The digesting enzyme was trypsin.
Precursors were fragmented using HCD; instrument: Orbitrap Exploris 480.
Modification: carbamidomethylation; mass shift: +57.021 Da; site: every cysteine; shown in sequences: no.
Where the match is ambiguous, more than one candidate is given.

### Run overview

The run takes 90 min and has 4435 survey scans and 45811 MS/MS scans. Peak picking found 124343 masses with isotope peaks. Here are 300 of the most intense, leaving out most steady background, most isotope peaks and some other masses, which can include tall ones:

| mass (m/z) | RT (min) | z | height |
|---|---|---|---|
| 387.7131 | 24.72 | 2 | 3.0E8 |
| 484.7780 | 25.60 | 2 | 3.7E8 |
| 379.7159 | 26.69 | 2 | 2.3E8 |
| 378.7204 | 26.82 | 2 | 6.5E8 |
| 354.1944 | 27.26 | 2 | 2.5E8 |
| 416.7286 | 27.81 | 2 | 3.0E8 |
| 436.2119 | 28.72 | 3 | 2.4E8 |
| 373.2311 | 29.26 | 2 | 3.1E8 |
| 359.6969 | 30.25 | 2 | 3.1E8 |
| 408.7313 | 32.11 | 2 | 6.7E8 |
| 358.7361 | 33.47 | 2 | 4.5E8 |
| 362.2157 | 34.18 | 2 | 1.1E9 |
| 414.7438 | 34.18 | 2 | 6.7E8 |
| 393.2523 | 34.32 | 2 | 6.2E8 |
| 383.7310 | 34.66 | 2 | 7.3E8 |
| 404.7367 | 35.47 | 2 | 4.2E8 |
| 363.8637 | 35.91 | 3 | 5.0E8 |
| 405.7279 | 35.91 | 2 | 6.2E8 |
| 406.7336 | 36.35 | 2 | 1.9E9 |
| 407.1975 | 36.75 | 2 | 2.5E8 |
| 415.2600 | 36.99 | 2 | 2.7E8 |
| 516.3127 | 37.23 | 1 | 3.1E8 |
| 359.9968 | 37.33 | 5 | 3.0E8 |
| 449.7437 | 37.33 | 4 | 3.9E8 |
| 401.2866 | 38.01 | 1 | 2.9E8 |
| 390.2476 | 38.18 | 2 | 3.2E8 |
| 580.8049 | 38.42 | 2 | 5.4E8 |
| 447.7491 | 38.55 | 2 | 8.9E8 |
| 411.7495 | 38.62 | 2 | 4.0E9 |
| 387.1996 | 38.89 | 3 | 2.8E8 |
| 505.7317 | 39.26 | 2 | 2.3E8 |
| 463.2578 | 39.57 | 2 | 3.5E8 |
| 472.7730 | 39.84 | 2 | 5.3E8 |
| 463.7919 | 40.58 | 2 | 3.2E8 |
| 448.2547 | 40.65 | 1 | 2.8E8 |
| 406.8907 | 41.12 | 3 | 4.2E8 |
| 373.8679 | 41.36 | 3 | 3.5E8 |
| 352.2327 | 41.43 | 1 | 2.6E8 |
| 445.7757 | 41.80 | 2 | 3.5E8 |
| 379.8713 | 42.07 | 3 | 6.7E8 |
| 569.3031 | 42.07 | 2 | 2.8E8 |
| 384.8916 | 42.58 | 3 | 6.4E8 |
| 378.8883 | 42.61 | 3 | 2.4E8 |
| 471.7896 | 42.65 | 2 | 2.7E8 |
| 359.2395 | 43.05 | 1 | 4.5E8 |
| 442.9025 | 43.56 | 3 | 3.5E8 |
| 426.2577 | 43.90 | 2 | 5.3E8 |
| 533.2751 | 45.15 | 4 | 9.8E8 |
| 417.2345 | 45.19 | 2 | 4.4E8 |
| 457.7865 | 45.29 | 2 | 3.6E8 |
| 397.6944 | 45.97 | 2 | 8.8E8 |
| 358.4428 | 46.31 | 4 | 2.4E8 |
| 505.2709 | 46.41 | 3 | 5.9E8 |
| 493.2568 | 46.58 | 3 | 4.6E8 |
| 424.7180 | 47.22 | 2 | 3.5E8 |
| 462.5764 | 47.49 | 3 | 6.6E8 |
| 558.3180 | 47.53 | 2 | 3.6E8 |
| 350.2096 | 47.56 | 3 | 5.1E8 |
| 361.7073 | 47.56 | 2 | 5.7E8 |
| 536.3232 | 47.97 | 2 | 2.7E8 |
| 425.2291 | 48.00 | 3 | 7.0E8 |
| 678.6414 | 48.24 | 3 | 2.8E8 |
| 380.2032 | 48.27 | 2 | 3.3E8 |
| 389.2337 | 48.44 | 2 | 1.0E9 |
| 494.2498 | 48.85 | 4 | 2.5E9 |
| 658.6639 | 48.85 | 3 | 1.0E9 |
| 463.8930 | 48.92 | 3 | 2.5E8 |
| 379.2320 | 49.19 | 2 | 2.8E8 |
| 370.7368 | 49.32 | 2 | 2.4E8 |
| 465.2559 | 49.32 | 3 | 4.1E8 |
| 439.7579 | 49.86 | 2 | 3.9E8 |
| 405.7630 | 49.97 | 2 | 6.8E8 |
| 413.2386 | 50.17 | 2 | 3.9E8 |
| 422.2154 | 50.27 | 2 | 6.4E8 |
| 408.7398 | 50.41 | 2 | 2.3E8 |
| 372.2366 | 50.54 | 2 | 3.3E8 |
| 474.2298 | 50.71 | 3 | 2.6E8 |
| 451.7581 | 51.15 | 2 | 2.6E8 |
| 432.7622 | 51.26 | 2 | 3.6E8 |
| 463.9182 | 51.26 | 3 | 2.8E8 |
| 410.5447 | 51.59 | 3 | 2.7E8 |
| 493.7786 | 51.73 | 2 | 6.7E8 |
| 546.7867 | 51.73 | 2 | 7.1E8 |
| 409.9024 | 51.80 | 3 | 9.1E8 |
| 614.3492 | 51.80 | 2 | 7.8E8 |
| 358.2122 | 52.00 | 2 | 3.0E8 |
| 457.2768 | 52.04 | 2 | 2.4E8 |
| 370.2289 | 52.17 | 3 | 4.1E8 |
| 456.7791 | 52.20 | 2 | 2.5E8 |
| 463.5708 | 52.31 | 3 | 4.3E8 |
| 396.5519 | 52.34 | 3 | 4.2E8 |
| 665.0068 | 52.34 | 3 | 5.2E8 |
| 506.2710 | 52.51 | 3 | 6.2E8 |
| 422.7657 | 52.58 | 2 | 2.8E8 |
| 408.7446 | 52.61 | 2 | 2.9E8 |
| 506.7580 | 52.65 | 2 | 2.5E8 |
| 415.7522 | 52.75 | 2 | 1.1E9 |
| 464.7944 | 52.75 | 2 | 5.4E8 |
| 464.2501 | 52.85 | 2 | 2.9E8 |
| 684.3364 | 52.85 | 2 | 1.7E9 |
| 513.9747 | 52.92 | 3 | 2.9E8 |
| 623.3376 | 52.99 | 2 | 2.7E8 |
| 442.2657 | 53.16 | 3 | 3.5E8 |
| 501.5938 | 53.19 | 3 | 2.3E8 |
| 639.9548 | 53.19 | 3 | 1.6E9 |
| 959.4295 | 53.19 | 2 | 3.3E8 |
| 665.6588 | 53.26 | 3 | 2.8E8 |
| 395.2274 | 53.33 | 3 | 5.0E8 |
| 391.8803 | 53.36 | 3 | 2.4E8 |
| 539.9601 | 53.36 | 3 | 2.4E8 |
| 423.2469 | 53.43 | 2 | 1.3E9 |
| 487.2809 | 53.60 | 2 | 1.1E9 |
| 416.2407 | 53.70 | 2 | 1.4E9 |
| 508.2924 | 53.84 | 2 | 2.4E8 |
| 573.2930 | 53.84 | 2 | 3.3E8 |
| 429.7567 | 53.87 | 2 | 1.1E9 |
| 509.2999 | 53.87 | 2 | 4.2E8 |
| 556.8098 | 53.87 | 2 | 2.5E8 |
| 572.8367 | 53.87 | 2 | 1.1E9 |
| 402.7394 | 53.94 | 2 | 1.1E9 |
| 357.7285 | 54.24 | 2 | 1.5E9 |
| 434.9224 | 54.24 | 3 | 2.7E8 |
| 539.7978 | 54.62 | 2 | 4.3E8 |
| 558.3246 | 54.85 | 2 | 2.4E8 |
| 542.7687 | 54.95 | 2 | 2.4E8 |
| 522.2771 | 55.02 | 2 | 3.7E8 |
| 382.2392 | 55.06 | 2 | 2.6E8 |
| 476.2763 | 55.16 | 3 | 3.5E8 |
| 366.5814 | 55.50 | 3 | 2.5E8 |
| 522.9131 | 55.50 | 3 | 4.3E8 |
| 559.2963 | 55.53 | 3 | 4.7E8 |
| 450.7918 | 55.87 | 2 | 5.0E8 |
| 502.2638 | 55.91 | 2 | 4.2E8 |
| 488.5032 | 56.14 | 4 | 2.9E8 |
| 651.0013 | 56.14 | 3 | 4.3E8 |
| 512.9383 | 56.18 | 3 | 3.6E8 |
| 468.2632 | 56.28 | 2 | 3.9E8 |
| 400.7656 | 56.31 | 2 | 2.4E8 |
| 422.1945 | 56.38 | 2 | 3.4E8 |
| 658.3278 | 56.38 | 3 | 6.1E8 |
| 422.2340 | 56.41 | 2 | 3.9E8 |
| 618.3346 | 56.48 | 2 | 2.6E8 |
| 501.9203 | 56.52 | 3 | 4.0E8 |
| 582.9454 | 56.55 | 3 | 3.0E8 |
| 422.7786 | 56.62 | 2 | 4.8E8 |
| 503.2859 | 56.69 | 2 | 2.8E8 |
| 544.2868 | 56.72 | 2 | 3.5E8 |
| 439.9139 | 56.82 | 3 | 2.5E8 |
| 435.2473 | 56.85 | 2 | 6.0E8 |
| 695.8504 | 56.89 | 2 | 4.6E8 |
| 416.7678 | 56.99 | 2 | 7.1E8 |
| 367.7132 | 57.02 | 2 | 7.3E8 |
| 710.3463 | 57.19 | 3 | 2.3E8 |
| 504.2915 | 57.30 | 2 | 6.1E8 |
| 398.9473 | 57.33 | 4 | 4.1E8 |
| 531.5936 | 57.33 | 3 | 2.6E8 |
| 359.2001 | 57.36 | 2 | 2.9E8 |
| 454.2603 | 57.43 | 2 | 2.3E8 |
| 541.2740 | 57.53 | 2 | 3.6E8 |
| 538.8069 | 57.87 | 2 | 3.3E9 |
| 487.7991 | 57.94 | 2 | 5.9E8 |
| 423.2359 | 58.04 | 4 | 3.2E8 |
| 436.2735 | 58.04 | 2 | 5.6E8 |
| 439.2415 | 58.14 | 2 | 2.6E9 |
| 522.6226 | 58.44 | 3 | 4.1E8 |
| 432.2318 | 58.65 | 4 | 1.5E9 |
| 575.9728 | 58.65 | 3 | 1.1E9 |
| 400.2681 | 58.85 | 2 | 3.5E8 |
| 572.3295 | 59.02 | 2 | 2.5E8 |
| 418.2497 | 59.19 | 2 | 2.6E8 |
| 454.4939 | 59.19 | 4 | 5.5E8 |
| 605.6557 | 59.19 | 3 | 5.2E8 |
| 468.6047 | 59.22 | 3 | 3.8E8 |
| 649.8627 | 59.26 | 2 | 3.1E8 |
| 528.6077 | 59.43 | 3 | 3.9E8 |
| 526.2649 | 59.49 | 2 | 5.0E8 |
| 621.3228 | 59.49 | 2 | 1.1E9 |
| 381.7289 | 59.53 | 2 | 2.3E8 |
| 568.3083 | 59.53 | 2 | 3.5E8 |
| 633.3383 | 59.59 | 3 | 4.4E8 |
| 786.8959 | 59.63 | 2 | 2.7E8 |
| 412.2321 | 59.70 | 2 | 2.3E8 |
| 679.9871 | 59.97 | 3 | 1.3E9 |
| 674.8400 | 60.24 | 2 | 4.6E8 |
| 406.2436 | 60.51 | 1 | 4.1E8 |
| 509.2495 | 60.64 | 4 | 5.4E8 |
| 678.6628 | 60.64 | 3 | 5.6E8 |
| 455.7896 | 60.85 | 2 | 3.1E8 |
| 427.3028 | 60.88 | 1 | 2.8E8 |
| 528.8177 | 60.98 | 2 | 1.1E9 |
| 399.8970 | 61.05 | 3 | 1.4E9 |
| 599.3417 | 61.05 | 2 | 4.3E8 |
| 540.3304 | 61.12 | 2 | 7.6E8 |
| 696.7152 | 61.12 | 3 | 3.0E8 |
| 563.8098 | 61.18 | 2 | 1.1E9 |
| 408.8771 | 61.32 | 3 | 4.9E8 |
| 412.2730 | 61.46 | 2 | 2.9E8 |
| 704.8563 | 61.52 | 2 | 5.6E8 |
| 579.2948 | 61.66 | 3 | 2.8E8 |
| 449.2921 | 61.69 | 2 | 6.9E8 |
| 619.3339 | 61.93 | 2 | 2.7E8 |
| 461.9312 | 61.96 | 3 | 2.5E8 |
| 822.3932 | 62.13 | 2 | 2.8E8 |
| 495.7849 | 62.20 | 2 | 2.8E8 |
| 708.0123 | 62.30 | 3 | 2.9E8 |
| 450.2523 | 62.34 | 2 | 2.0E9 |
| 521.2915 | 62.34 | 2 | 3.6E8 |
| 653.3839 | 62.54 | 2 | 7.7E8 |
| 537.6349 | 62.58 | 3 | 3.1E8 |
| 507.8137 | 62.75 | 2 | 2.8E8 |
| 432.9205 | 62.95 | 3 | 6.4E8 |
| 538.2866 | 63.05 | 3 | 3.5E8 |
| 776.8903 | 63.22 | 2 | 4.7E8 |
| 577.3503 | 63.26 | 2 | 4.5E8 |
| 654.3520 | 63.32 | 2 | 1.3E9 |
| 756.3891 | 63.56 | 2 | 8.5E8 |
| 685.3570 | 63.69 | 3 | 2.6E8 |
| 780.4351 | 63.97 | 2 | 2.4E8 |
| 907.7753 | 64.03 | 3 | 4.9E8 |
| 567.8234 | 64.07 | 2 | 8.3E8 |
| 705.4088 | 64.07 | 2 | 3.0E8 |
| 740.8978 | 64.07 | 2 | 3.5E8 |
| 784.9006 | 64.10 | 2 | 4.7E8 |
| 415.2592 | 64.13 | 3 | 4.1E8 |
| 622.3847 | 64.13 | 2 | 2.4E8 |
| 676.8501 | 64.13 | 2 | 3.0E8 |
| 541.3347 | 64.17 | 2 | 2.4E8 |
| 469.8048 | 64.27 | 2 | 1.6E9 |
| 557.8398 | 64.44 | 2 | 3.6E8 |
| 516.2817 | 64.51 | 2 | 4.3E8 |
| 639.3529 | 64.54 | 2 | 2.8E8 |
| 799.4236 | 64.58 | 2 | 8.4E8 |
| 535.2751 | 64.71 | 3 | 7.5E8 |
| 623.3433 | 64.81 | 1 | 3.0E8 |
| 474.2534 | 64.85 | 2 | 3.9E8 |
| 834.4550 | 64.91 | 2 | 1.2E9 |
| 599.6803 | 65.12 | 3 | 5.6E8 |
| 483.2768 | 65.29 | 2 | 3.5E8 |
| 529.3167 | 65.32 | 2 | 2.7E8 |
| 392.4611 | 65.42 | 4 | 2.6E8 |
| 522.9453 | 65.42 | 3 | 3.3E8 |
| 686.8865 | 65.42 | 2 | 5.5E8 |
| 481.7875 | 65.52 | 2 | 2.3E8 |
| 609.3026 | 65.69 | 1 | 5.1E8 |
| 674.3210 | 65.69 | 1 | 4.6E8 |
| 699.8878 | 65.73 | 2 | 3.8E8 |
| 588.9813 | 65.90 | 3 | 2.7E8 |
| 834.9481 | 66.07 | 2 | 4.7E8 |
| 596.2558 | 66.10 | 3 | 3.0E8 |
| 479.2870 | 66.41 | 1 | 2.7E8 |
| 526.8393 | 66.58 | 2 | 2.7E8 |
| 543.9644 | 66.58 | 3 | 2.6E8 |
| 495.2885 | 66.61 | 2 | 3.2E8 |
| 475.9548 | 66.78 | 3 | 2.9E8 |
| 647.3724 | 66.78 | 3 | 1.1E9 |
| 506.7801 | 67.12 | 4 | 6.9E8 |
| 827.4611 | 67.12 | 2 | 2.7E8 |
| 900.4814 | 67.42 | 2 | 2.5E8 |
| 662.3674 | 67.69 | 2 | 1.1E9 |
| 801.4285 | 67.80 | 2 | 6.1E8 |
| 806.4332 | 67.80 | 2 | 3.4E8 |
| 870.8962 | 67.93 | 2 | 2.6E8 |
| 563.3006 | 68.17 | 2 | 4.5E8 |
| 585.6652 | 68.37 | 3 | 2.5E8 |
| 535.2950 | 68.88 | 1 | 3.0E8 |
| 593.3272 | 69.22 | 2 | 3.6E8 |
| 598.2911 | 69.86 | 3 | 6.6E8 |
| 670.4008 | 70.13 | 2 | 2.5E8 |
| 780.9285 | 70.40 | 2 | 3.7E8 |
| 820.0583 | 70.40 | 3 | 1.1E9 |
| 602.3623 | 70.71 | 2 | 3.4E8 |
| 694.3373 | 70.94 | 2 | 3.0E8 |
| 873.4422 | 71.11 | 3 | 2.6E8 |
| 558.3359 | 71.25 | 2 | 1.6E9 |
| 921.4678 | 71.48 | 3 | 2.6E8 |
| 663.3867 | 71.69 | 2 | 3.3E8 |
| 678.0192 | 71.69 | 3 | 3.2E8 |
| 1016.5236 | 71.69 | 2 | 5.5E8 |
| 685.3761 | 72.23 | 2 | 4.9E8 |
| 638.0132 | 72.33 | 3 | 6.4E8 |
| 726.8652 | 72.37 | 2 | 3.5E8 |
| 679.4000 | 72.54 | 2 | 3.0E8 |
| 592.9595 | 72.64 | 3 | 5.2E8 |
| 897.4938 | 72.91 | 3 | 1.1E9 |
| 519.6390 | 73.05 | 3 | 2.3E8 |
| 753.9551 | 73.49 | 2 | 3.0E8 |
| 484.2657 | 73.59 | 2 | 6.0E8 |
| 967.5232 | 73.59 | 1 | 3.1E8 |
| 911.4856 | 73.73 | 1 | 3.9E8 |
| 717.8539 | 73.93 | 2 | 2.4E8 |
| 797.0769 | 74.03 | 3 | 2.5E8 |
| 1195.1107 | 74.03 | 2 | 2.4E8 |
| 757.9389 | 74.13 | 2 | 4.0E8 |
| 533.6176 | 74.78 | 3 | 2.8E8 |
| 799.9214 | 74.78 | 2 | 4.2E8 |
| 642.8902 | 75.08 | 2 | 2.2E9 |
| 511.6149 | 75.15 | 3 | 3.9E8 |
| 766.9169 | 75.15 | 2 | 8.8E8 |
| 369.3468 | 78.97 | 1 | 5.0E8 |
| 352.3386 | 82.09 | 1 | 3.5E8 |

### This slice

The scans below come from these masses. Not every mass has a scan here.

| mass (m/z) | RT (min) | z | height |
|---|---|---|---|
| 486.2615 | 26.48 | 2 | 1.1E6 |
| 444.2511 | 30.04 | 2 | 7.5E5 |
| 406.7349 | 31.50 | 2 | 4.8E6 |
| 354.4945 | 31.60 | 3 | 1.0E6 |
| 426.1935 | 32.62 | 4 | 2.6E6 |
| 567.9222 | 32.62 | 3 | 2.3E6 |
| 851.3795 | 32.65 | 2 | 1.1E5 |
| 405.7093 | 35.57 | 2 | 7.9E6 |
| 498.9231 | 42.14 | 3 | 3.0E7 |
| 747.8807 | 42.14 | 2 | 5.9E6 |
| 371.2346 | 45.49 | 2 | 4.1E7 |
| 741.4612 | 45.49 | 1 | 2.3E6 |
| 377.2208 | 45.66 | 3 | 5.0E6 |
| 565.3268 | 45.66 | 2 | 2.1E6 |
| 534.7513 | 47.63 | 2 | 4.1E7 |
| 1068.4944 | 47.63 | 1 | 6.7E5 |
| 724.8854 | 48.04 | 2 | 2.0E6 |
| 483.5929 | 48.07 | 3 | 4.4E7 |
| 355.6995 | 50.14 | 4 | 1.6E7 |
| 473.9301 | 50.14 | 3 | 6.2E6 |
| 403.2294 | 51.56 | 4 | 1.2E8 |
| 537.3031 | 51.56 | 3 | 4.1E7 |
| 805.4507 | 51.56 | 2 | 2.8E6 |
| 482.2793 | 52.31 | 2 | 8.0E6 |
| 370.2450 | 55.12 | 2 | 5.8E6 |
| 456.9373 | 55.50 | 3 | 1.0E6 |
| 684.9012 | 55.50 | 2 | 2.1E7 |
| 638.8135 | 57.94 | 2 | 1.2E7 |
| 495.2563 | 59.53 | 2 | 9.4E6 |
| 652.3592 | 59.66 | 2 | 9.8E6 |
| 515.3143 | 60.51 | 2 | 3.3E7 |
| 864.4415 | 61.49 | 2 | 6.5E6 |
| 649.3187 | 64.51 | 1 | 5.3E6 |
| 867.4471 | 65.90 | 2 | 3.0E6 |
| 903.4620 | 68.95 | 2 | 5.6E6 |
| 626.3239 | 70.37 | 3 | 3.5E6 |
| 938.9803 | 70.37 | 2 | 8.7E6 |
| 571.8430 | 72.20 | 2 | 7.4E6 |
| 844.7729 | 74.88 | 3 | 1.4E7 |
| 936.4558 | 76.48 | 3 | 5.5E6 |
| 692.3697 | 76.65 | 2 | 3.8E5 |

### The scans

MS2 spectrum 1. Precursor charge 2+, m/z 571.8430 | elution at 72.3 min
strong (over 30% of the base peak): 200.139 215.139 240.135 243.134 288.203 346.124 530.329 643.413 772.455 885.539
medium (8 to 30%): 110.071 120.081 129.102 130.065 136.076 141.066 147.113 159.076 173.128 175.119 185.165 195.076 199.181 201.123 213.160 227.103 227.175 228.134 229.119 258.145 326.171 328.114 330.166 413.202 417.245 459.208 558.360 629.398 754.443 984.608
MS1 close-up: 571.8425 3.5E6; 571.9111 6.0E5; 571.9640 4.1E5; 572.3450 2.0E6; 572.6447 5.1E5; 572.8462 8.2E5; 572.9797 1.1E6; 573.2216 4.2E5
Call: GTVLELLEIR [99%]
Fragment annotation: y6+ (772.46), y7+ (885.54), b3-H2O+ (240.14), y5+ (643.41), y2+ (288.20), internal-LE (243.13), y4+ (530.33), internal-LE-CO (215.14), internal-TV (201.12), y1+ (175.12), internal-VL-CO (185.17), y3+ (417.25), internal-TV-CO (173.13), b3+ (258.15), b2+ (159.08), internal-LL-CO (199.18), y8+ (984.61), internal-LL (227.18), internal-VL (213.16), b2-H2O+ (141.07), y6-H2O+ (754.44)

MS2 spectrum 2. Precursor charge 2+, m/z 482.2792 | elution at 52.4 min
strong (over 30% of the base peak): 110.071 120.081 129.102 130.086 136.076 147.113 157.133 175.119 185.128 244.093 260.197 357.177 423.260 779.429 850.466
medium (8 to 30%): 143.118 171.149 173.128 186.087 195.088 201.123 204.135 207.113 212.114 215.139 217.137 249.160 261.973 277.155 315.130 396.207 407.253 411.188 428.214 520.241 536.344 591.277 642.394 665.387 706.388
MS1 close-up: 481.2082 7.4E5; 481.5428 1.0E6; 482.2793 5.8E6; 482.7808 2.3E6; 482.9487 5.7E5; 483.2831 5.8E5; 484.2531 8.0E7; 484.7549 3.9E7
Call: IANELYLK [99%]
Fragment annotation: a2+ (157.13), y7+ (850.47), y1-H2O+ (129.10), Imm-Y (136.08), y6+ (779.43), y1+ (147.11), b2+ (185.13), internal-NEL (357.18), y3+ (423.26), y1-NH3+ (130.09), y2+ (260.20), internal-NE (244.09), internal-ANE (315.13), y4+ (536.34), b4+ (428.21), internal-NELY (520.24), y5+ (665.39), internal-LY (277.16), internal-LY-CO (249.16), internal-AN (186.09), b4-NH3+ (411.19)

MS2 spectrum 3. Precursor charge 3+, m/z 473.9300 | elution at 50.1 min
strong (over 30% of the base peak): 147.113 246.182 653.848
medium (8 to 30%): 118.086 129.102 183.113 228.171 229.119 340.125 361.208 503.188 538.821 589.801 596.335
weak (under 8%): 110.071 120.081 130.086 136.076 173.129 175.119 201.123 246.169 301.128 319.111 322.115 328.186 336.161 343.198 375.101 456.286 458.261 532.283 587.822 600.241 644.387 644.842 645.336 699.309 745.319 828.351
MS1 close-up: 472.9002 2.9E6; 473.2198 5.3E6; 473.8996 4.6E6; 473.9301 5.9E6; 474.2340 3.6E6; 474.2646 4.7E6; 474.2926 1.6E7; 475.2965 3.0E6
Call: IDDLYRPFRPK [99%]
Fragment annotation: y1+ (147.11), y10++ (653.85), b2+ (229.12), y1-H2O+ (129.10), y9++ (596.34), y8++ (538.82), y1-NH3+ (130.09), Imm-Y (136.08), a2+ (201.12), y10-NH3++ (645.34), y5+ (644.39), Imm-F (120.08), y9-NH3++ (587.82), y10-H2O++ (644.84)

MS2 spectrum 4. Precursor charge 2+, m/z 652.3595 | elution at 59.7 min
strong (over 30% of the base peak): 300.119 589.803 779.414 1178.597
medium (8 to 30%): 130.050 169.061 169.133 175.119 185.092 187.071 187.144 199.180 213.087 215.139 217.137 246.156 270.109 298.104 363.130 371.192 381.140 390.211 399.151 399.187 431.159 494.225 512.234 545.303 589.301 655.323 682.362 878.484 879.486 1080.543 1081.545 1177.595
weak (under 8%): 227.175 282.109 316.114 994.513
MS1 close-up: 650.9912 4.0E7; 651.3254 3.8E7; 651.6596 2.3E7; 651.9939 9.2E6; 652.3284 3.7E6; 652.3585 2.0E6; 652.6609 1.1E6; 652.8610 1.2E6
Call: TGGTVITEDLGLK [55%]
Fragment annotation: no ion series assigned

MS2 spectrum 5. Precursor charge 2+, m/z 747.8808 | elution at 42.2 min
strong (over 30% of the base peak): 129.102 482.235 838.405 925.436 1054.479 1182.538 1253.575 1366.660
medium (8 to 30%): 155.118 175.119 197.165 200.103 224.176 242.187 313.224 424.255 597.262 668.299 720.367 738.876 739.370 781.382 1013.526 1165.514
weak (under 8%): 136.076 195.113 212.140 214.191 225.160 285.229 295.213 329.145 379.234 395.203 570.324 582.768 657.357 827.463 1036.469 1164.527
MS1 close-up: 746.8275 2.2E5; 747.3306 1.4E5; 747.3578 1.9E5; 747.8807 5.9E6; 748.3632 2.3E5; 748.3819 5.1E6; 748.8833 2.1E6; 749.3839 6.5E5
Call: KLAQESGIADSGYR [99%]
Fragment annotation: y12+ (1253.58), y4+ (482.24), y9+ (925.44), y10+ (1054.48), y11+ (1182.54), y13+ (1366.66), y8+ (838.41), y6+ (668.30), precursor-NH3++ (739.37), b10+ (1013.53), y1+ (175.12), y11-NH3+ (1165.51), b2+ (242.19), b3+ (313.22), internal-AQ (200.10), y5+ (597.26), b2-H2O+ (224.18), b4-NH3+ (424.26), precursor-H2O++ (738.88), y7+ (781.38), b3-H2O+ (295.21), y10-H2O+ (1036.47), internal-AQE (329.15), b5+ (570.32), b8+ (827.46), y11-H2O+ (1164.53), a2+ (214.19), b2-NH3+ (225.16), y11-H2O++ (582.77), b6+ (657.36), a3+ (285.23), Imm-Y (136.08), y3+ (395.20)

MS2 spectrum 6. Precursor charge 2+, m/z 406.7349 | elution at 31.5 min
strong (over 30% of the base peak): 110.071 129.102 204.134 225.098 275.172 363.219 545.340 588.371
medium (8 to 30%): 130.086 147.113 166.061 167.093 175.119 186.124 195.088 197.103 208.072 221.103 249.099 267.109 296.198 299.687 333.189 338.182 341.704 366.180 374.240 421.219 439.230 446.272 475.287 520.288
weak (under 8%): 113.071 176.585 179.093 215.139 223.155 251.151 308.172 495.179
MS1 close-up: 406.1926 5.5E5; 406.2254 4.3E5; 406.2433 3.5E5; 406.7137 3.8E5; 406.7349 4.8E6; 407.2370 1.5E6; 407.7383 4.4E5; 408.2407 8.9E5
Call: SHLTVAGK [99%]
Fragment annotation: b2+ (225.10), y1-H2O+ (129.10), Imm-H (110.07), y6+ (588.37), y7++ (363.22), y3+ (275.17), y2+ (204.13), y1+ (147.11), y5+ (475.29), y1-NH3+ (130.09), b3+ (338.18), a2+ (197.10), y4+ (374.24), y2-H2O+ (186.12), b4+ (439.23), b5-H2O+ (520.29), b4-H2O+ (421.22), internal-HL (251.15), internal-HL-CO (223.16), internal-LT (215.14)

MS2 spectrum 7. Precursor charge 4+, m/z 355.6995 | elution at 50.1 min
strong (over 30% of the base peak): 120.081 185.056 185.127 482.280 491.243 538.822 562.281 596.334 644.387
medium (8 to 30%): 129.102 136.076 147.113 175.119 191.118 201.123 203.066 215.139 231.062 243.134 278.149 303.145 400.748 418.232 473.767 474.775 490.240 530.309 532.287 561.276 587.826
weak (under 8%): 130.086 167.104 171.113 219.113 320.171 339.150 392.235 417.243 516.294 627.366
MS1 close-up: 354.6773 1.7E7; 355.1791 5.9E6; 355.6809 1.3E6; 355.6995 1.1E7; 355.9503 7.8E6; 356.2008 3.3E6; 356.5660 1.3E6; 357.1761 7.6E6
The same neutral mass as scan 3, at another charge and at about the same time. The peaks in common include scan 3's y1+, y5+, y8++ and y9++.
Call: IDDLYRPFRPK [99%]
Fragment annotation: Imm-F (120.08), y7++ (482.28), y8++ (538.82), y5+ (644.39), y9++ (596.33), a2+ (201.12), internal-DD-CO (203.07), internal-DD (231.06), y6++ (400.75), Imm-Y (136.08), y7-NH3++ (473.77), y1-H2O+ (129.10), y4-NH3+ (530.31), y9-NH3++ (587.83), y1+ (147.11), internal-YR (320.17), y5-NH3+ (627.37), y6-NH3++ (392.24), y1-NH3+ (130.09)

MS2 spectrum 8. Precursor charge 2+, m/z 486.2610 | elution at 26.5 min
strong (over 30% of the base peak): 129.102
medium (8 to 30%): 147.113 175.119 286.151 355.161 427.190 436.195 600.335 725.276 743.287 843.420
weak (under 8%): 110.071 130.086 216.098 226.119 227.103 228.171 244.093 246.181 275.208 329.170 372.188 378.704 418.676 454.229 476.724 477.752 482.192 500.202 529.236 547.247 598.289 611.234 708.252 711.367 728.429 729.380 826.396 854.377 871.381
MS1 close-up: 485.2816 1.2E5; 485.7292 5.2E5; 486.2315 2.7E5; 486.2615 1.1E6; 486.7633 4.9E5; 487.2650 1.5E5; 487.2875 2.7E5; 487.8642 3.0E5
Call: KNEPEQVK [99%]
Fragment annotation: y1-H2O+ (129.10), y5+ (600.34), b3-NH3+ (355.16), y7+ (843.42), y1+ (147.11), y2-H2O+ (228.17), y1-NH3+ (130.09), internal-PEQV (454.23), precursor-NH3++ (477.75), b2-NH3+ (226.12), b3+ (372.19), y6-H2O+ (711.37), y6+ (729.38), b5+ (598.29), y7-NH3+ (826.40), y2+ (246.18)

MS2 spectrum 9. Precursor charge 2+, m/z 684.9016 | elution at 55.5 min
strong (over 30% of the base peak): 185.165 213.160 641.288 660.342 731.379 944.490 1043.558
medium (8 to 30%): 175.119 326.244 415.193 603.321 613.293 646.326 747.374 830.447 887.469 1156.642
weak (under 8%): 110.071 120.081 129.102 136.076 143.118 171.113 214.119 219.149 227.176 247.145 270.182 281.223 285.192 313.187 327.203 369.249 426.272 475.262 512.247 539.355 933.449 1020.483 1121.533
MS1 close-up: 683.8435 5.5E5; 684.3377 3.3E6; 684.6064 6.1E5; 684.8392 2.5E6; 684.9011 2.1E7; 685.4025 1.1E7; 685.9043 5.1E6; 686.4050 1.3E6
Call: VLIVGGVAGGASAAAR [99%]
Fragment annotation: y12+ (944.49), b2+ (213.16), y9+ (731.38), y13+ (1043.56), y8+ (660.34), a2+ (185.17), b3+ (326.24), y11+ (887.47), y14+ (1156.64), y10+ (830.45), y7+ (603.32), y1+ (175.12), internal-VA (171.11), internal-IVGG (327.20), internal-VA-CO (143.12), internal-VGG (214.12), b6+ (539.36), internal-VGGV (313.19), internal-IVG (270.18), internal-LI (227.18), y5+ (475.26)

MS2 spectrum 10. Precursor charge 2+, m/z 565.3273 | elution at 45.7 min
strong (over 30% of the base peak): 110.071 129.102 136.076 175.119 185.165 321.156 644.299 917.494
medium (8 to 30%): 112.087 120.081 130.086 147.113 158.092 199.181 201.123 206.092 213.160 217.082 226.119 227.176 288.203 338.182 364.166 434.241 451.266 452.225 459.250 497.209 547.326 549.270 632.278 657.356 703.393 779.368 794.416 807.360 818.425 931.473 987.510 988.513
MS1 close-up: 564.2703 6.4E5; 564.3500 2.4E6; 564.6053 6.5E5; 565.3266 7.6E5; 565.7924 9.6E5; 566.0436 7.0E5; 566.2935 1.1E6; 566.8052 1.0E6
Call: VIVDELKGEK [90%]
Fragment annotation: y1-H2O+ (129.10), a2+ (185.17), y8+ (917.49), y1+ (147.11), b2+ (213.16), y7+ (818.43), y1-NH3+ (130.09), y8++ (459.25), y6+ (703.39)

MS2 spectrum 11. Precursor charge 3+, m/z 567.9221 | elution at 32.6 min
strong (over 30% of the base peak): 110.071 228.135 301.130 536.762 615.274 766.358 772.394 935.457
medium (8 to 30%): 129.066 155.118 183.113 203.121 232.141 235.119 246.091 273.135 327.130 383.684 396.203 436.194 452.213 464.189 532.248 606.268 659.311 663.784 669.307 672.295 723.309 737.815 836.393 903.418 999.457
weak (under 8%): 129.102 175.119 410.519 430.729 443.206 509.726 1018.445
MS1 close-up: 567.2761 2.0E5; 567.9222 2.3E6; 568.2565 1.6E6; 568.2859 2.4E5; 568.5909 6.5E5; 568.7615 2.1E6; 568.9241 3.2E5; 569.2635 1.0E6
Call: GAVMNPNDHPHGGGEGR [99%]
Fragment annotation: y12++ (615.27), y8+ (766.36), Imm-H (110.07), b3+ (228.14), y13++ (672.30), y6+ (532.25), y14++ (737.82), y2+ (232.14), y7+ (669.31), internal-PNDH (464.19), y9+ (903.42), y9++ (452.21), y13-NH3++ (663.78), internal-PND (327.13), y12-H2O++ (606.27), internal-MN (246.09), y8++ (383.68), internal-HP (235.12), b2+ (129.07), y9-H2O++ (443.21), y1+ (175.12), y10++ (509.73), y10+ (1018.45)

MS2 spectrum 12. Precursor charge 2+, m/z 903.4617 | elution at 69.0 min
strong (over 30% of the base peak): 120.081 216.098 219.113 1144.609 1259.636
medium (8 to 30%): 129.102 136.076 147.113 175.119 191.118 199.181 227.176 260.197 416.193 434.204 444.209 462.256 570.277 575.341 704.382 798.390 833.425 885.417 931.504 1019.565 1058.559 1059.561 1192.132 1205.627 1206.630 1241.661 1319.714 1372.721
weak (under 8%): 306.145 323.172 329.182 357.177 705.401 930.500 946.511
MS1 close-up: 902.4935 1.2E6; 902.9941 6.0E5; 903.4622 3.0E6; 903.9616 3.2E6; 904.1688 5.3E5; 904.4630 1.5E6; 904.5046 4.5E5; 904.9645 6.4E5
Call: FASQLDPTLEELSDIK [99%]
Fragment annotation: y10+ (1144.61), internal-SQ (216.10), y11+ (1259.64), Imm-F (120.08), b2+ (219.11), a2+ (191.12), y12+ (1372.72), y4+ (462.26), y2+ (260.20), y5+ (575.34), y6+ (704.38), y1-H2O+ (129.10), b4-H2O+ (416.19), y7+ (833.43), b4+ (434.20), y1+ (147.11), internal-SQLD (444.21), internal-PTLEE (570.28), b3+ (306.15), y8+ (946.51), internal-SQL (329.18), internal-QLD (357.18)

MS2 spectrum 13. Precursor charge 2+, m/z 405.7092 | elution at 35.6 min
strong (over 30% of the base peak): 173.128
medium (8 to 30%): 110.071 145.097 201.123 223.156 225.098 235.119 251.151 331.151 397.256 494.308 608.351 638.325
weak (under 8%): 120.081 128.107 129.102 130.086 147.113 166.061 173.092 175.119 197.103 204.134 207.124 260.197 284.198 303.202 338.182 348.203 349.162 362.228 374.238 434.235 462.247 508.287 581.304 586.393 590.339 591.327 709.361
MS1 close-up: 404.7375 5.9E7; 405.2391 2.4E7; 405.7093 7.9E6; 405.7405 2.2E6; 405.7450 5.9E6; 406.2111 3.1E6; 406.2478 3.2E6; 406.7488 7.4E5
Call: TAGFTGTR [90%]
Fragment annotation: y6+ (638.33), a2+ (145.10), b2+ (173.09), y4+ (434.24), y7+ (709.36), Imm-F (120.08), y1+ (175.12), y5+ (581.30)

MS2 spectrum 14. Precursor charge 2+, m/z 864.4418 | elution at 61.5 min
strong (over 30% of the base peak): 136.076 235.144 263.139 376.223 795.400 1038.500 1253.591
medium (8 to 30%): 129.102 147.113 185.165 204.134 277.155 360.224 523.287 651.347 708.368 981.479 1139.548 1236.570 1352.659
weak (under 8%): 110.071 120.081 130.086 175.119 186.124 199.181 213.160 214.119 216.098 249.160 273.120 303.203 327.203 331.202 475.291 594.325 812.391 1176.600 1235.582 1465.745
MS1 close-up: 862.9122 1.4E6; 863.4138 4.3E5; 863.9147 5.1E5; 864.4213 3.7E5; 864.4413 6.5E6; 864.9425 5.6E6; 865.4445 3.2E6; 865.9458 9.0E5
Call: VYLVNTGWSGGAYGVGK [99%]
Fragment annotation: b2+ (263.14), a2+ (235.14), b3+ (376.22), y9+ (795.40), y13+ (1253.59), Imm-Y (136.08), y11+ (1038.50), y2+ (204.13), y12+ (1139.55), y4+ (360.22), y8+ (708.37), y5+ (523.29), y1-H2O+ (129.10), y14+ (1352.66), y10+ (981.48), internal-LV-CO (185.17), y13-NH3+ (1236.57), y1+ (147.11), internal-YL (277.16), y7+ (651.35), y13-H2O+ (1235.58), internal-LV (213.16), internal-NT (216.10), y6+ (594.33), y15+ (1465.75), internal-YL-CO (249.16), y3+ (303.20), y2-H2O+ (186.12), internal-VN (214.12), internal-LVN (327.20), b4+ (475.29), internal-NTG (273.12), y1-NH3+ (130.09)

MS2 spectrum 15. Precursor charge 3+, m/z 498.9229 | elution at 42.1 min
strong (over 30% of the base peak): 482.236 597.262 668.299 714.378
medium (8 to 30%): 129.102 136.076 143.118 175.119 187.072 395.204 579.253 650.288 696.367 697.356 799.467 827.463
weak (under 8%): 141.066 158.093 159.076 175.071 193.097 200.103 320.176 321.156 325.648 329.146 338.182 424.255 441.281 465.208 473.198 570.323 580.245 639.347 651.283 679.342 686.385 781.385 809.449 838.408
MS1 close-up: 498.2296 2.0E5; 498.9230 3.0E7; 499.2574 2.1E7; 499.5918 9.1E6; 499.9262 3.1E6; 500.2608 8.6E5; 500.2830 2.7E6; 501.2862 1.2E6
The same neutral mass as scan 5, in a different charge state and at about the same time. The peaks in common include that scan's b8+, y1+, y3+, y4+, y5+, y6+, y7+ and y8+.
Call: KLAQESGIADSGYR [99%]
Fragment annotation: y4+ (482.24), y6+ (668.30), y5+ (597.26), b7+ (714.38), y3+ (395.20), b8+ (827.46), y1+ (175.12), b7-H2O+ (696.37), b7-NH3+ (697.36), internal-AD (187.07), y5-H2O+ (579.25), y6-H2O+ (650.29), a8+ (799.47), Imm-Y (136.08), y8+ (838.41), a7+ (686.39), y2-NH3+ (321.16), b6-H2O++ (320.18), y2+ (338.18), internal-AD-CO (159.08), b5+ (570.32), b4+ (441.28), b8-H2O+ (809.45), y1-NH3+ (158.09), y6-H2O++ (325.65), b4-NH3+ (424.26), internal-AQ (200.10), y4-NH3+ (465.21), y7+ (781.39), internal-AQE (329.15), b6-H2O+ (639.35)

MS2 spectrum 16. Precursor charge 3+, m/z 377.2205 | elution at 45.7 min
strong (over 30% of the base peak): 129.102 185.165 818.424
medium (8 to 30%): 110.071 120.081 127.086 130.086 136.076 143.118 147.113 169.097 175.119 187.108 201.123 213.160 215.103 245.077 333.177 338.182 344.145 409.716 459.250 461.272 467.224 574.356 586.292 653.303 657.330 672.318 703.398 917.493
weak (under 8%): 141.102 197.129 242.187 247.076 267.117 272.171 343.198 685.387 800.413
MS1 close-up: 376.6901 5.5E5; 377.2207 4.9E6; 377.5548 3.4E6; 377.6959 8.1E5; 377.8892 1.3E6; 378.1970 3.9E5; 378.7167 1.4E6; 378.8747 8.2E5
The same neutral mass as scan 10, at another charge and at about the same time. The peaks in common include that scan's b2+, y1+, y6+, y7+, y8+ and y8++.
Call: VIVDELKGEK [99%]
Fragment annotation: a2+ (185.17), y7+ (818.42), y1-H2O+ (129.10), y6+ (703.40), y1+ (147.11), y3+ (333.18), y8++ (459.25), y5+ (574.36), internal-VD (215.10), y4+ (461.27), b2+ (213.16), y1-NH3+ (130.09), y7++ (409.72), internal-DE (245.08), y8+ (917.49), internal-VD-CO (187.11), internal-VDE (344.15), internal-LK (242.19), y6-H2O++ (343.20), y6-H2O+ (685.39), y7-H2O+ (800.41)

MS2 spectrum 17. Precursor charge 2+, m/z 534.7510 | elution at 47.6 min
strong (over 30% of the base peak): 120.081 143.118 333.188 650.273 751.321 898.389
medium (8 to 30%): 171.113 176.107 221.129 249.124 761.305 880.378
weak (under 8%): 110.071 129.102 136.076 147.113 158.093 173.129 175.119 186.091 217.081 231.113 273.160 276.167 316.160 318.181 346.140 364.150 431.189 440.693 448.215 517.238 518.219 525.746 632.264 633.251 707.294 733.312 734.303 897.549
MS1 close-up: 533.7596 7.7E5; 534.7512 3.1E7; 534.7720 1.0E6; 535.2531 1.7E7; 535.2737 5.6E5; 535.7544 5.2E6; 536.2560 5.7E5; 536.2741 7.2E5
Call: GIFTDSDGTR [99%]
Fragment annotation: Imm-F (120.08), a2+ (143.12), y7+ (751.32), y8+ (898.39), y6+ (650.27), y3+ (333.19), internal-FT-CO (221.13), b2+ (171.11), internal-FT (249.12), y8-H2O+ (880.38), y8-H2O++ (440.69), y1+ (175.12), y4+ (448.22), y7-H2O+ (733.31), precursor-H2O++ (525.75), b3+ (318.18), internal-FT-H2O (231.11), internal-FTD-H2O (346.14), y6-H2O+ (632.26), y3-NH3+ (316.16), internal-TD (217.08), y1-NH3+ (158.09), y5-H2O+ (517.24), y5-NH3+ (518.22), y2+ (276.17), y4-NH3+ (431.19), internal-FTD (364.15), y6-NH3+ (633.25)

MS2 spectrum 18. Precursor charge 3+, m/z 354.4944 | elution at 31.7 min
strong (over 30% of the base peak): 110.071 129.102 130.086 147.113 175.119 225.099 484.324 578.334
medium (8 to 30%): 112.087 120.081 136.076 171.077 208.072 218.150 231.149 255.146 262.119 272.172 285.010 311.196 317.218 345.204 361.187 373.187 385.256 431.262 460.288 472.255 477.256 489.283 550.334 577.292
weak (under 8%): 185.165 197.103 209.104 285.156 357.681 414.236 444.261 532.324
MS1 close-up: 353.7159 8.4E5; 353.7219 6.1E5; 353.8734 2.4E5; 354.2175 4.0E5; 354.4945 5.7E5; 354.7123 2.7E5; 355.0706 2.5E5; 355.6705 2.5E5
Call: DMTHSSVER [60%]
Fragment annotation: Imm-H (110.07), y1+ (175.12), y5+ (577.29), y4-H2O+ (472.26), Imm-R-NH3 (112.09), y6++ (357.68)

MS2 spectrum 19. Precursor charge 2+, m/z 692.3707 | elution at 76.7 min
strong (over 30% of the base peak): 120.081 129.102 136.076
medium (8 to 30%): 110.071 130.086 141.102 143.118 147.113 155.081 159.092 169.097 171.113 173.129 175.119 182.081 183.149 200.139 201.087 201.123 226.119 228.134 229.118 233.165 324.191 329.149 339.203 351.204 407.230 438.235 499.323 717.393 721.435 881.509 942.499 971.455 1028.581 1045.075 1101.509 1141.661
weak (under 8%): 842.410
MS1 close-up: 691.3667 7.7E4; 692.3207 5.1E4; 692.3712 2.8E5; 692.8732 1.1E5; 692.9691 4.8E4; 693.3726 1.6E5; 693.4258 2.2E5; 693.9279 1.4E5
Call: QNVLYVPGALFY [45%]
Fragment annotation: Imm-F (120.08), Imm-Y (136.08), internal-PGA (226.12), y2+ (329.15), b6+ (717.39), internal-PGAL (339.20), y1+ (182.08), b4-NH3+ (438.24), b9+ (942.50)

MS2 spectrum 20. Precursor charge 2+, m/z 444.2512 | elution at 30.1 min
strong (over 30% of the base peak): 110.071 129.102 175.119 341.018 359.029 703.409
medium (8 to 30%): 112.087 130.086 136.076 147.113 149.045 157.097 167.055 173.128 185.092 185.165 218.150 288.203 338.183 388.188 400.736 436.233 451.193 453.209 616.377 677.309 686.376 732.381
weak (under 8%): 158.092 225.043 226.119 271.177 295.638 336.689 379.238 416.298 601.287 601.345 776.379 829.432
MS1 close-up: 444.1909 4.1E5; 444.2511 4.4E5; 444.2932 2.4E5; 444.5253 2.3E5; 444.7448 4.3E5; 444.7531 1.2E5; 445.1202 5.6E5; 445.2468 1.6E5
Call: SPSAEIRK [99%]
Fragment annotation: y1-H2O+ (129.10), y6+ (703.41), y7++ (400.74), a2+ (157.10), y1+ (147.11), b2+ (185.09), y5+ (616.38), y1-NH3+ (130.09), Imm-R-NH3 (112.09), y3+ (416.30)

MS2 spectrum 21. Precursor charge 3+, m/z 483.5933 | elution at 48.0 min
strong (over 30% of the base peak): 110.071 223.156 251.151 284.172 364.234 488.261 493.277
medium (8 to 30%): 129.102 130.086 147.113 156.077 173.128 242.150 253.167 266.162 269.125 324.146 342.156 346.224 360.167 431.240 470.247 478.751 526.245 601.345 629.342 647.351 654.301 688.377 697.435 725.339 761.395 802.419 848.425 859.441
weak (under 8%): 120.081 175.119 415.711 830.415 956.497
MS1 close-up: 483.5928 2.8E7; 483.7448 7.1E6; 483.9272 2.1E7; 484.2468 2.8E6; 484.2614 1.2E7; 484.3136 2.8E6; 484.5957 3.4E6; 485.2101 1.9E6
Call: HIIEPGNSIGFHK [99%]
Fragment annotation: b4+ (493.28), Imm-H (110.07), y4+ (488.26), a2+ (223.16), b2+ (251.15), y2+ (284.17), b3+ (364.23), b6+ (647.35), y6+ (688.38), y5+ (601.35), b3-H2O+ (346.22), y2-H2O+ (266.16), internal-GFH (342.16), internal-PGN (269.13), y1-H2O+ (129.10), b7+ (761.40), y4-H2O+ (470.25), y7+ (802.42), y1+ (147.11), b8+ (848.43), y9++ (478.75), y3+ (431.24), b6-H2O+ (629.34), y1-NH3+ (130.09), y8+ (859.44), b8-H2O++ (415.71), Imm-F (120.08), b8-H2O+ (830.42), y9+ (956.50)

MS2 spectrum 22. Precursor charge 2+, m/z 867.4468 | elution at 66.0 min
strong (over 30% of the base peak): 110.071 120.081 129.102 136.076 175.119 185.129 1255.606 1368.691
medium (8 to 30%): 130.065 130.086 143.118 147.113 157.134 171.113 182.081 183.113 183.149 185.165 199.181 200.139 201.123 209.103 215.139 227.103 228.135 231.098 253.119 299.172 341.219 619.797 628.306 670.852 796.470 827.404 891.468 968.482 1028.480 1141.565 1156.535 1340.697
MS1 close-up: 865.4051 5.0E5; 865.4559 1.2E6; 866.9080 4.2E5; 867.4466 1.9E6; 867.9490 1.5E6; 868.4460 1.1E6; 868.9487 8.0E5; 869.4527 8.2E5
Call: VGYLGEHASNLGGIIAY [90%]
Fragment annotation: b13+ (1255.61), Imm-Y (136.08), a2+ (129.10), b14+ (1368.69), Imm-H (110.07), internal-IA (185.13), internal-IA-CO (157.13), internal-NL (228.14), y1+ (182.08), y2+ (253.12), b13++ (628.31), internal-NL-CO (200.14), b11+ (1141.57), b10+ (1028.48), a14+ (1340.70), b8+ (827.40), b13-NH3++ (619.80), internal-LG-CO (143.12), internal-LG (171.11), internal-HA (209.10), internal-LGGI (341.22)

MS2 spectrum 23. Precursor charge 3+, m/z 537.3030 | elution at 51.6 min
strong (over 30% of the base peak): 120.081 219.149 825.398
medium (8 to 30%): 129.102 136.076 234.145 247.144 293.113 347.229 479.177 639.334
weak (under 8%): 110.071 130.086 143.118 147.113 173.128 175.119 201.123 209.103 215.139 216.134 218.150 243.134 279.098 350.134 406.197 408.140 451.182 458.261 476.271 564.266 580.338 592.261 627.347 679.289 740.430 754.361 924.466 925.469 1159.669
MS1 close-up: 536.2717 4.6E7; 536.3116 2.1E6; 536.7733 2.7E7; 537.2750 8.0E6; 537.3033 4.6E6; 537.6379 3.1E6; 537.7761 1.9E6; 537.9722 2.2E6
Call: LEAHPLIKDEFVAK [90%]
Fragment annotation: Imm-F (120.08), y1-H2O+ (129.10), y1+ (147.11), Imm-H (110.07), y10+ (1159.67), a2+ (215.14), y1-NH3+ (130.09), y2-NH3+ (201.12), y10++ (580.34), b2+ (243.13), y2+ (218.15)
Apparently also in the isolation window: FVADYEISK/2 at m/z 536.27, with y2+ (234.15), b2+ (247.14), y3+ (347.23), y4+ (476.27), y5+ (639.33), y6+ (754.36), y7+ (825.40), y8+ (924.47)

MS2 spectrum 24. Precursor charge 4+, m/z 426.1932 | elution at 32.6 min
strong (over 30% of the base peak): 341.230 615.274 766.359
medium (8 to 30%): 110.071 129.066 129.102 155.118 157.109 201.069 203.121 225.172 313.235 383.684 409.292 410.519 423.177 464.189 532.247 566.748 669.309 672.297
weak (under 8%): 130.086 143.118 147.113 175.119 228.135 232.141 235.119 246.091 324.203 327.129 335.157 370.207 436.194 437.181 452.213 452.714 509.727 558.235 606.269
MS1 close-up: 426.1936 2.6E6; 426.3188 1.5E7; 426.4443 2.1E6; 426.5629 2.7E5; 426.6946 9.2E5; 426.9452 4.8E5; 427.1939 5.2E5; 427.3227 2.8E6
Same neutral mass as scan 11, at another charge and at about the same time. Recurring here: scan 11's y6+, y7+, y8+, y8++, y9++, y10++, y12++ and y13++.
Call: GAVMNPNDHPHGGGEGR [99%]
Fragment annotation: y8+ (766.36), y12++ (615.27), Imm-H (110.07), y6+ (532.25), y12+++ (410.52), y11++ (566.75), b2+ (129.07), y7+ (669.31), y8++ (383.68), y13++ (672.30), y1-H2O+ (157.11), internal-PNDH (464.19), y2+ (232.14), internal-MN (246.09), y10++ (509.73), internal-HP (235.12), b3+ (228.14), y1+ (175.12), internal-PND (327.13), y9++ (452.21), y7++ (335.16), y12-H2O++ (606.27), y11-NH3++ (558.24)

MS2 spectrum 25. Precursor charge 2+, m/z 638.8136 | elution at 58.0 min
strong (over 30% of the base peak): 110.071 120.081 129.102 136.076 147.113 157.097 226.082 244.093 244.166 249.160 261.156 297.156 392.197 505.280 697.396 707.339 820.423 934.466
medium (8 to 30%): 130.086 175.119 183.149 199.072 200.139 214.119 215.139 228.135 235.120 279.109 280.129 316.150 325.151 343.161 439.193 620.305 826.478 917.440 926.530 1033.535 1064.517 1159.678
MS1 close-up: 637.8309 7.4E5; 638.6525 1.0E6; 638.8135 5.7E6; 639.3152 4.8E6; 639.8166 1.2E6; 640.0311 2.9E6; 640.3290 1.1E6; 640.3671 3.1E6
Call: ENVNISDLMNK [99%]
Fragment annotation: y6+ (707.34), y1-H2O+ (129.10), b2+ (244.09), y8+ (934.47), b2-H2O+ (226.08), y2+ (261.16), y7+ (820.42), y1+ (147.11), y3+ (392.20), y4+ (505.28), b3-H2O+ (325.15), internal-NV (214.12), internal-NI (228.14), internal-ISD (316.15), y5+ (620.31), y9+ (1033.54), y1-NH3+ (130.09), internal-NI-CO (200.14), y8-NH3+ (917.44), b4-H2O+ (439.19), b3+ (343.16)

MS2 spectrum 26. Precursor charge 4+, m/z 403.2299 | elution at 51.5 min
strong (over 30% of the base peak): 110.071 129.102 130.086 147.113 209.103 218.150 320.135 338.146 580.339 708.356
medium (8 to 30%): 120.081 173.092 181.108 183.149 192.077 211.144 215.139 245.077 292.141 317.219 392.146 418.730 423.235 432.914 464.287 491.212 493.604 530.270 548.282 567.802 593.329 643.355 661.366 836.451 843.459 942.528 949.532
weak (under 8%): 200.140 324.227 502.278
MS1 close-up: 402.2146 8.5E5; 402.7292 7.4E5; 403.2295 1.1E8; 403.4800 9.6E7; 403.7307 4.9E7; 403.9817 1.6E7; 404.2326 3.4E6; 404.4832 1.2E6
Same neutral mass as scan 23, at another charge and at about the same time. Shared peaks include that scan's y1+, y2+ and y10++.
Call: LEAHPLIKDEFVAK [99%]
Fragment annotation: y1-H2O+ (129.10), Imm-H (110.07), y10++ (580.34), internal-AH (209.10), y1+ (147.11), y2+ (218.15), y6+ (708.36), y1-NH3+ (130.09), internal-EAH (338.15), internal-EAH-H2O (320.14), internal-PL-CO (183.15), y7+ (836.45), internal-PL (211.14), b5-H2O+ (530.27), a2+ (215.14), Imm-F (120.08), y8+ (949.53), internal-AH-CO (181.11), y3+ (317.22), internal-DEF (392.15), b6-H2O+ (643.36), y7++ (418.73), b5+ (548.28), y4+ (464.29), b6+ (661.37), y5+ (593.33), y11+++ (432.91), internal-DE (245.08), internal-DEFV (491.21), y2-H2O+ (200.14), internal-PLI (324.23)

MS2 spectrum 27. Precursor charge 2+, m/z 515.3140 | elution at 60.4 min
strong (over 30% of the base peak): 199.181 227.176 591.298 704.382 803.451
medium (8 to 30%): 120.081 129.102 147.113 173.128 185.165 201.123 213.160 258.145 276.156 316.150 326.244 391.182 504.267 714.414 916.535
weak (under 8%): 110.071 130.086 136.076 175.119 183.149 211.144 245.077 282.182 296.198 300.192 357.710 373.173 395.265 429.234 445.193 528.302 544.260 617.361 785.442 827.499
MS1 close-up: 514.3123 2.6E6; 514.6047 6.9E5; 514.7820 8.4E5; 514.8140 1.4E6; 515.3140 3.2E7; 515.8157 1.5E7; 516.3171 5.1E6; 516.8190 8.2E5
Call: IIVISLDEK [99%]
Fragment annotation: a2+ (199.18), y7+ (803.45), y5+ (591.30), b2+ (227.18), y6+ (704.38), y3+ (391.18), internal-IV-CO (185.17), y2+ (276.16), internal-IS-CO (173.13), internal-IS (201.12), internal-IV (213.16), y4+ (504.27), y2-H2O+ (258.15), y8+ (916.54), y1-H2O+ (129.10), internal-SLD (316.15), y1+ (147.11), b3+ (326.24), internal-VIS (300.19), internal-SLDE (445.19), internal-VIS-H2O (282.18), y1-NH3+ (130.09), internal-ISLD (429.23), internal-DE (245.08), y7-H2O+ (785.44), y3-H2O+ (373.17)

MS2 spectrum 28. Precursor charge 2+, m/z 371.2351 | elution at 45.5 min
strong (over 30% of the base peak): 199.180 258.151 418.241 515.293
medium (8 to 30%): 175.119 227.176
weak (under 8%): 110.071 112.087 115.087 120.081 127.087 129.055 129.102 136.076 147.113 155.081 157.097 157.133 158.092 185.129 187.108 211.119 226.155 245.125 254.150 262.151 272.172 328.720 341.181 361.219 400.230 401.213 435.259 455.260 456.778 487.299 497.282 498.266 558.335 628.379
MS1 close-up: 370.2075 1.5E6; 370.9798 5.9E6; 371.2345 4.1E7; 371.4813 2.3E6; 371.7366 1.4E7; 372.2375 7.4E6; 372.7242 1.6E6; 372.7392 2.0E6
Call: ILPGVSR [98%]
Fragment annotation: y5+ (515.29), y5++ (258.15), y4+ (418.24), a2+ (199.18), b2+ (227.18), y1+ (175.12), internal-PG (155.08), y3+ (361.22), y5-NH3+ (498.27), internal-PGV (254.15), y5-H2O+ (497.28), y2+ (262.15), y2-NH3+ (245.13), Imm-R-NH3 (112.09), y6+ (628.38), internal-PG-CO (127.09), internal-GV-CO (129.10), y1-NH3+ (158.09), internal-VS (187.11), internal-PGVS (341.18), y4-NH3+ (401.21), internal-GV (157.10), y4-H2O+ (400.23)

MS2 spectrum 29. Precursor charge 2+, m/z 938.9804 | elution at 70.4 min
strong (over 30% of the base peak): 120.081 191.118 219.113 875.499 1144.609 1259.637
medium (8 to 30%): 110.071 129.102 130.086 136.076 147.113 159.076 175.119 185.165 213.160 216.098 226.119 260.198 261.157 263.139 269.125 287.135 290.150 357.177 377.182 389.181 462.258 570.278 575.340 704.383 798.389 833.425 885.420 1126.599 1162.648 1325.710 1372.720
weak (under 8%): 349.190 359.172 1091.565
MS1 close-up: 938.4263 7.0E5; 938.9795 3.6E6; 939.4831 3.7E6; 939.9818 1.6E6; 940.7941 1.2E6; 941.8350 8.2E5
Against scan 12, the neutral mass is about 71.04 Da heavier. The peaks in common include scan 12's y2+, y4+, y5+, y6+, y7+, y10+, y11+ and y12+. Moved by the same mass: scan 12's b2+ to 290.15 (b3+ here), b3+ to 377.18 (b4+ here).
Call: AFASQLDPTLEELSDIK [99%]
Fragment annotation: y10+ (1144.61), b2+ (219.11), Imm-F (120.08), y11+ (1259.64), a2+ (191.12), y12+ (1372.72), y1-H2O+ (129.10), internal-SQ (216.10), b3+ (290.15), y1+ (147.11), y7+ (833.43), y5+ (575.34), y6+ (704.38), internal-ASQ (287.14), y2+ (260.20), y4+ (462.26), y10-H2O+ (1126.60), internal-AS (159.08), b4+ (377.18), internal-PTLEE (570.28), internal-QLD (357.18), internal-ASQ-H2O (269.13), y1-NH3+ (130.09), a4+ (349.19), b4-H2O+ (359.17)

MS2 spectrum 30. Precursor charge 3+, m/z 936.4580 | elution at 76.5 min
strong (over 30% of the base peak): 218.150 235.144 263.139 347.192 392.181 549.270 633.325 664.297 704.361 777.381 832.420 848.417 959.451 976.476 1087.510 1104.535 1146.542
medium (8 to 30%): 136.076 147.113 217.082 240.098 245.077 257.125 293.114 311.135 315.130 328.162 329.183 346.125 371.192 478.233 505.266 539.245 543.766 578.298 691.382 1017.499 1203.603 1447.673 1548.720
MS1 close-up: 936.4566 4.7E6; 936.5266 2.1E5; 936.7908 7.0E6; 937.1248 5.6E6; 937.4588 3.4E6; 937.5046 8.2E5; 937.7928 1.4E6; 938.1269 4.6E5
Call: VYELQAQGQELTDEVQQAIDAMEAK [90%]
Fragment annotation: y8+ (848.42), y6+ (664.30), y7+ (777.38), b3+ (392.18), y10+ (1104.54), y9+ (976.48), b2+ (263.14), y10-NH3+ (1087.51), y5+ (549.27), a2+ (235.14), y2+ (218.15), b6+ (704.36), y9-NH3+ (959.45), b10+ (1146.54), b5+ (633.33), y3+ (347.19), b7+ (832.42), y4+ (478.23), Imm-Y (136.08), internal-TDE (346.13), b4+ (505.27), y10-H2O++ (543.77), internal-DE (245.08), y11+ (1203.60), y3-H2O+ (329.18), internal-TD (217.08), internal-ELQ (371.19), y1+ (147.11), internal-YE (293.11), internal-QQ (257.13), b9+ (1017.50), internal-QAQ (328.16), y14+ (1548.72), internal-GQE (315.13), y13+ (1447.67)

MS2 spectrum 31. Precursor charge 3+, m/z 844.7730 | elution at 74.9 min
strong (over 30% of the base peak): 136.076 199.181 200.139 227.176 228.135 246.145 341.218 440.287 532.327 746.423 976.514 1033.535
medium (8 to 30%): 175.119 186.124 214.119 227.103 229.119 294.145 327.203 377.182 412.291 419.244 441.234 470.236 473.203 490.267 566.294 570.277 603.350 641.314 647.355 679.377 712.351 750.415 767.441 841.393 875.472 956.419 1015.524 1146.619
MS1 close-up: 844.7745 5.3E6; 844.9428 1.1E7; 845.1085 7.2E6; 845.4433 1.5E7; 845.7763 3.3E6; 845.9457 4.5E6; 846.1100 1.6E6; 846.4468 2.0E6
Call: NIGNALIAPEYTELGTEVDIMIR [99%]
Fragment annotation: y9+ (1033.54), a2+ (200.14), b2+ (228.14), y6+ (746.42), y4+ (532.33), internal-LI-CO (199.18), Imm-Y (136.08), y8+ (976.51), internal-LI (227.18), y5+ (647.36), y10+ (1146.62), internal-EV (229.12), b8-NH3+ (750.42), internal-PE (227.10), y1+ (175.12), y7+ (875.47), b6-NH3+ (566.29), y3+ (419.24), y9-H2O+ (1015.52), b7-NH3+ (679.38), b5+ (470.24), b8+ (767.44)

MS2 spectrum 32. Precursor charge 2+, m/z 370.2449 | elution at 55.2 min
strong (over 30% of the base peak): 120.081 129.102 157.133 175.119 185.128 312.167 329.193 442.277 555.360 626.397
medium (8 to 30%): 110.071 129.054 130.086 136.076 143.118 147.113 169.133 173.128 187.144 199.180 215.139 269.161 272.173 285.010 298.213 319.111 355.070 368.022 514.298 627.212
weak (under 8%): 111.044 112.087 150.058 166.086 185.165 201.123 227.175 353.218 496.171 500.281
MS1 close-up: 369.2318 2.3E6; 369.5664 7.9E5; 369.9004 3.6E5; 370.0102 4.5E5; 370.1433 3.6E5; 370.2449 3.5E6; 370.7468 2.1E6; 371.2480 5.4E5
Call: LALIPGR [98%]
Fragment annotation: y3+ (329.19), y5+ (555.36), b2+ (185.13), y6+ (626.40), a2+ (157.13), y4+ (442.28), y1+ (175.12), y3-NH3+ (312.17), internal-LI-CO (199.18), b3+ (298.21), Imm-R-NH3 (112.09), internal-LI (227.18)

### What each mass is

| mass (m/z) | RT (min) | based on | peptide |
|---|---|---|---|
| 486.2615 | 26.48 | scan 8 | KNEPEQVK |
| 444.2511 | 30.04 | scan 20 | SPSAEIRK |
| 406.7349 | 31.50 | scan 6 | SHLTVAGK |
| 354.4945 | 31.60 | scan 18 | DMTHSSVER (uncertain) |
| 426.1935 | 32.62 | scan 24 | GAVMNPNDHPHGGGEGR |
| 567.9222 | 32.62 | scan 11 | GAVMNPNDHPHGGGEGR |
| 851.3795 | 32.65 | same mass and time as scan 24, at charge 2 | GAVMNPNDHPHGGGEGR |
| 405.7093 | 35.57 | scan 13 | TAGFTGTR |
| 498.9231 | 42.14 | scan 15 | KLAQESGIADSGYR |
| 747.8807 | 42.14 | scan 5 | KLAQESGIADSGYR |
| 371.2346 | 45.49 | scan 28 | ILPGVSR |
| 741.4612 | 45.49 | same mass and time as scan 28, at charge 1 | ILPGVSR |
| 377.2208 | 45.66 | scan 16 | VIVDELKGEK |
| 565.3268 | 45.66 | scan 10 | VIVDELKGEK |
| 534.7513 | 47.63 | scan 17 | GIFTDSDGTR |
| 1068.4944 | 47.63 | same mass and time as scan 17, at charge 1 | GIFTDSDGTR |
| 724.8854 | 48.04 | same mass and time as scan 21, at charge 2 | HIIEPGNSIGFHK |
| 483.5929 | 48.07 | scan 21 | HIIEPGNSIGFHK |
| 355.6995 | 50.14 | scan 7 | IDDLYRPFRPK |
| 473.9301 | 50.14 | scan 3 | IDDLYRPFRPK |
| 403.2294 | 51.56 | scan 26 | LEAHPLIKDEFVAK |
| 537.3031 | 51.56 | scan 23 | LEAHPLIKDEFVAK |
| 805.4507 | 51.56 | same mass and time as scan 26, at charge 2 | LEAHPLIKDEFVAK |
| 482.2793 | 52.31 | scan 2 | IANELYLK |
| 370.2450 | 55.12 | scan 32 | LALIPGR |
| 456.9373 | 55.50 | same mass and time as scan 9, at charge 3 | VLIVGGVAGGASAAAR |
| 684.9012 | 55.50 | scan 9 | VLIVGGVAGGASAAAR |
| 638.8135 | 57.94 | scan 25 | ENVNISDLMNK |
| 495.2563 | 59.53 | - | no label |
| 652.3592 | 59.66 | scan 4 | TGGTVITEDLGLK (uncertain) |
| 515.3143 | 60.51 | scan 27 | IIVISLDEK |
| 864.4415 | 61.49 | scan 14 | VYLVNTGWSGGAYGVGK |
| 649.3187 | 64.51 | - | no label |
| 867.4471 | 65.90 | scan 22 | VGYLGEHASNLGGIIAY |
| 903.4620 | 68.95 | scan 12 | FASQLDPTLEELSDIK |
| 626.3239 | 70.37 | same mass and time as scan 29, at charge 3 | AFASQLDPTLEELSDIK |
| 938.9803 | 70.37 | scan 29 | AFASQLDPTLEELSDIK |
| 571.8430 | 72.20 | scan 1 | GTVLELLEIR |
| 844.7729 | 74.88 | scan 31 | NIGNALIAPEYTELGTEVDIMIR |
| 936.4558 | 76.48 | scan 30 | VYELQAQGQELTDEVQQAIDAMEAK |
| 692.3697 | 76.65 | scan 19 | QNVLYVPGALFY (only a guess) |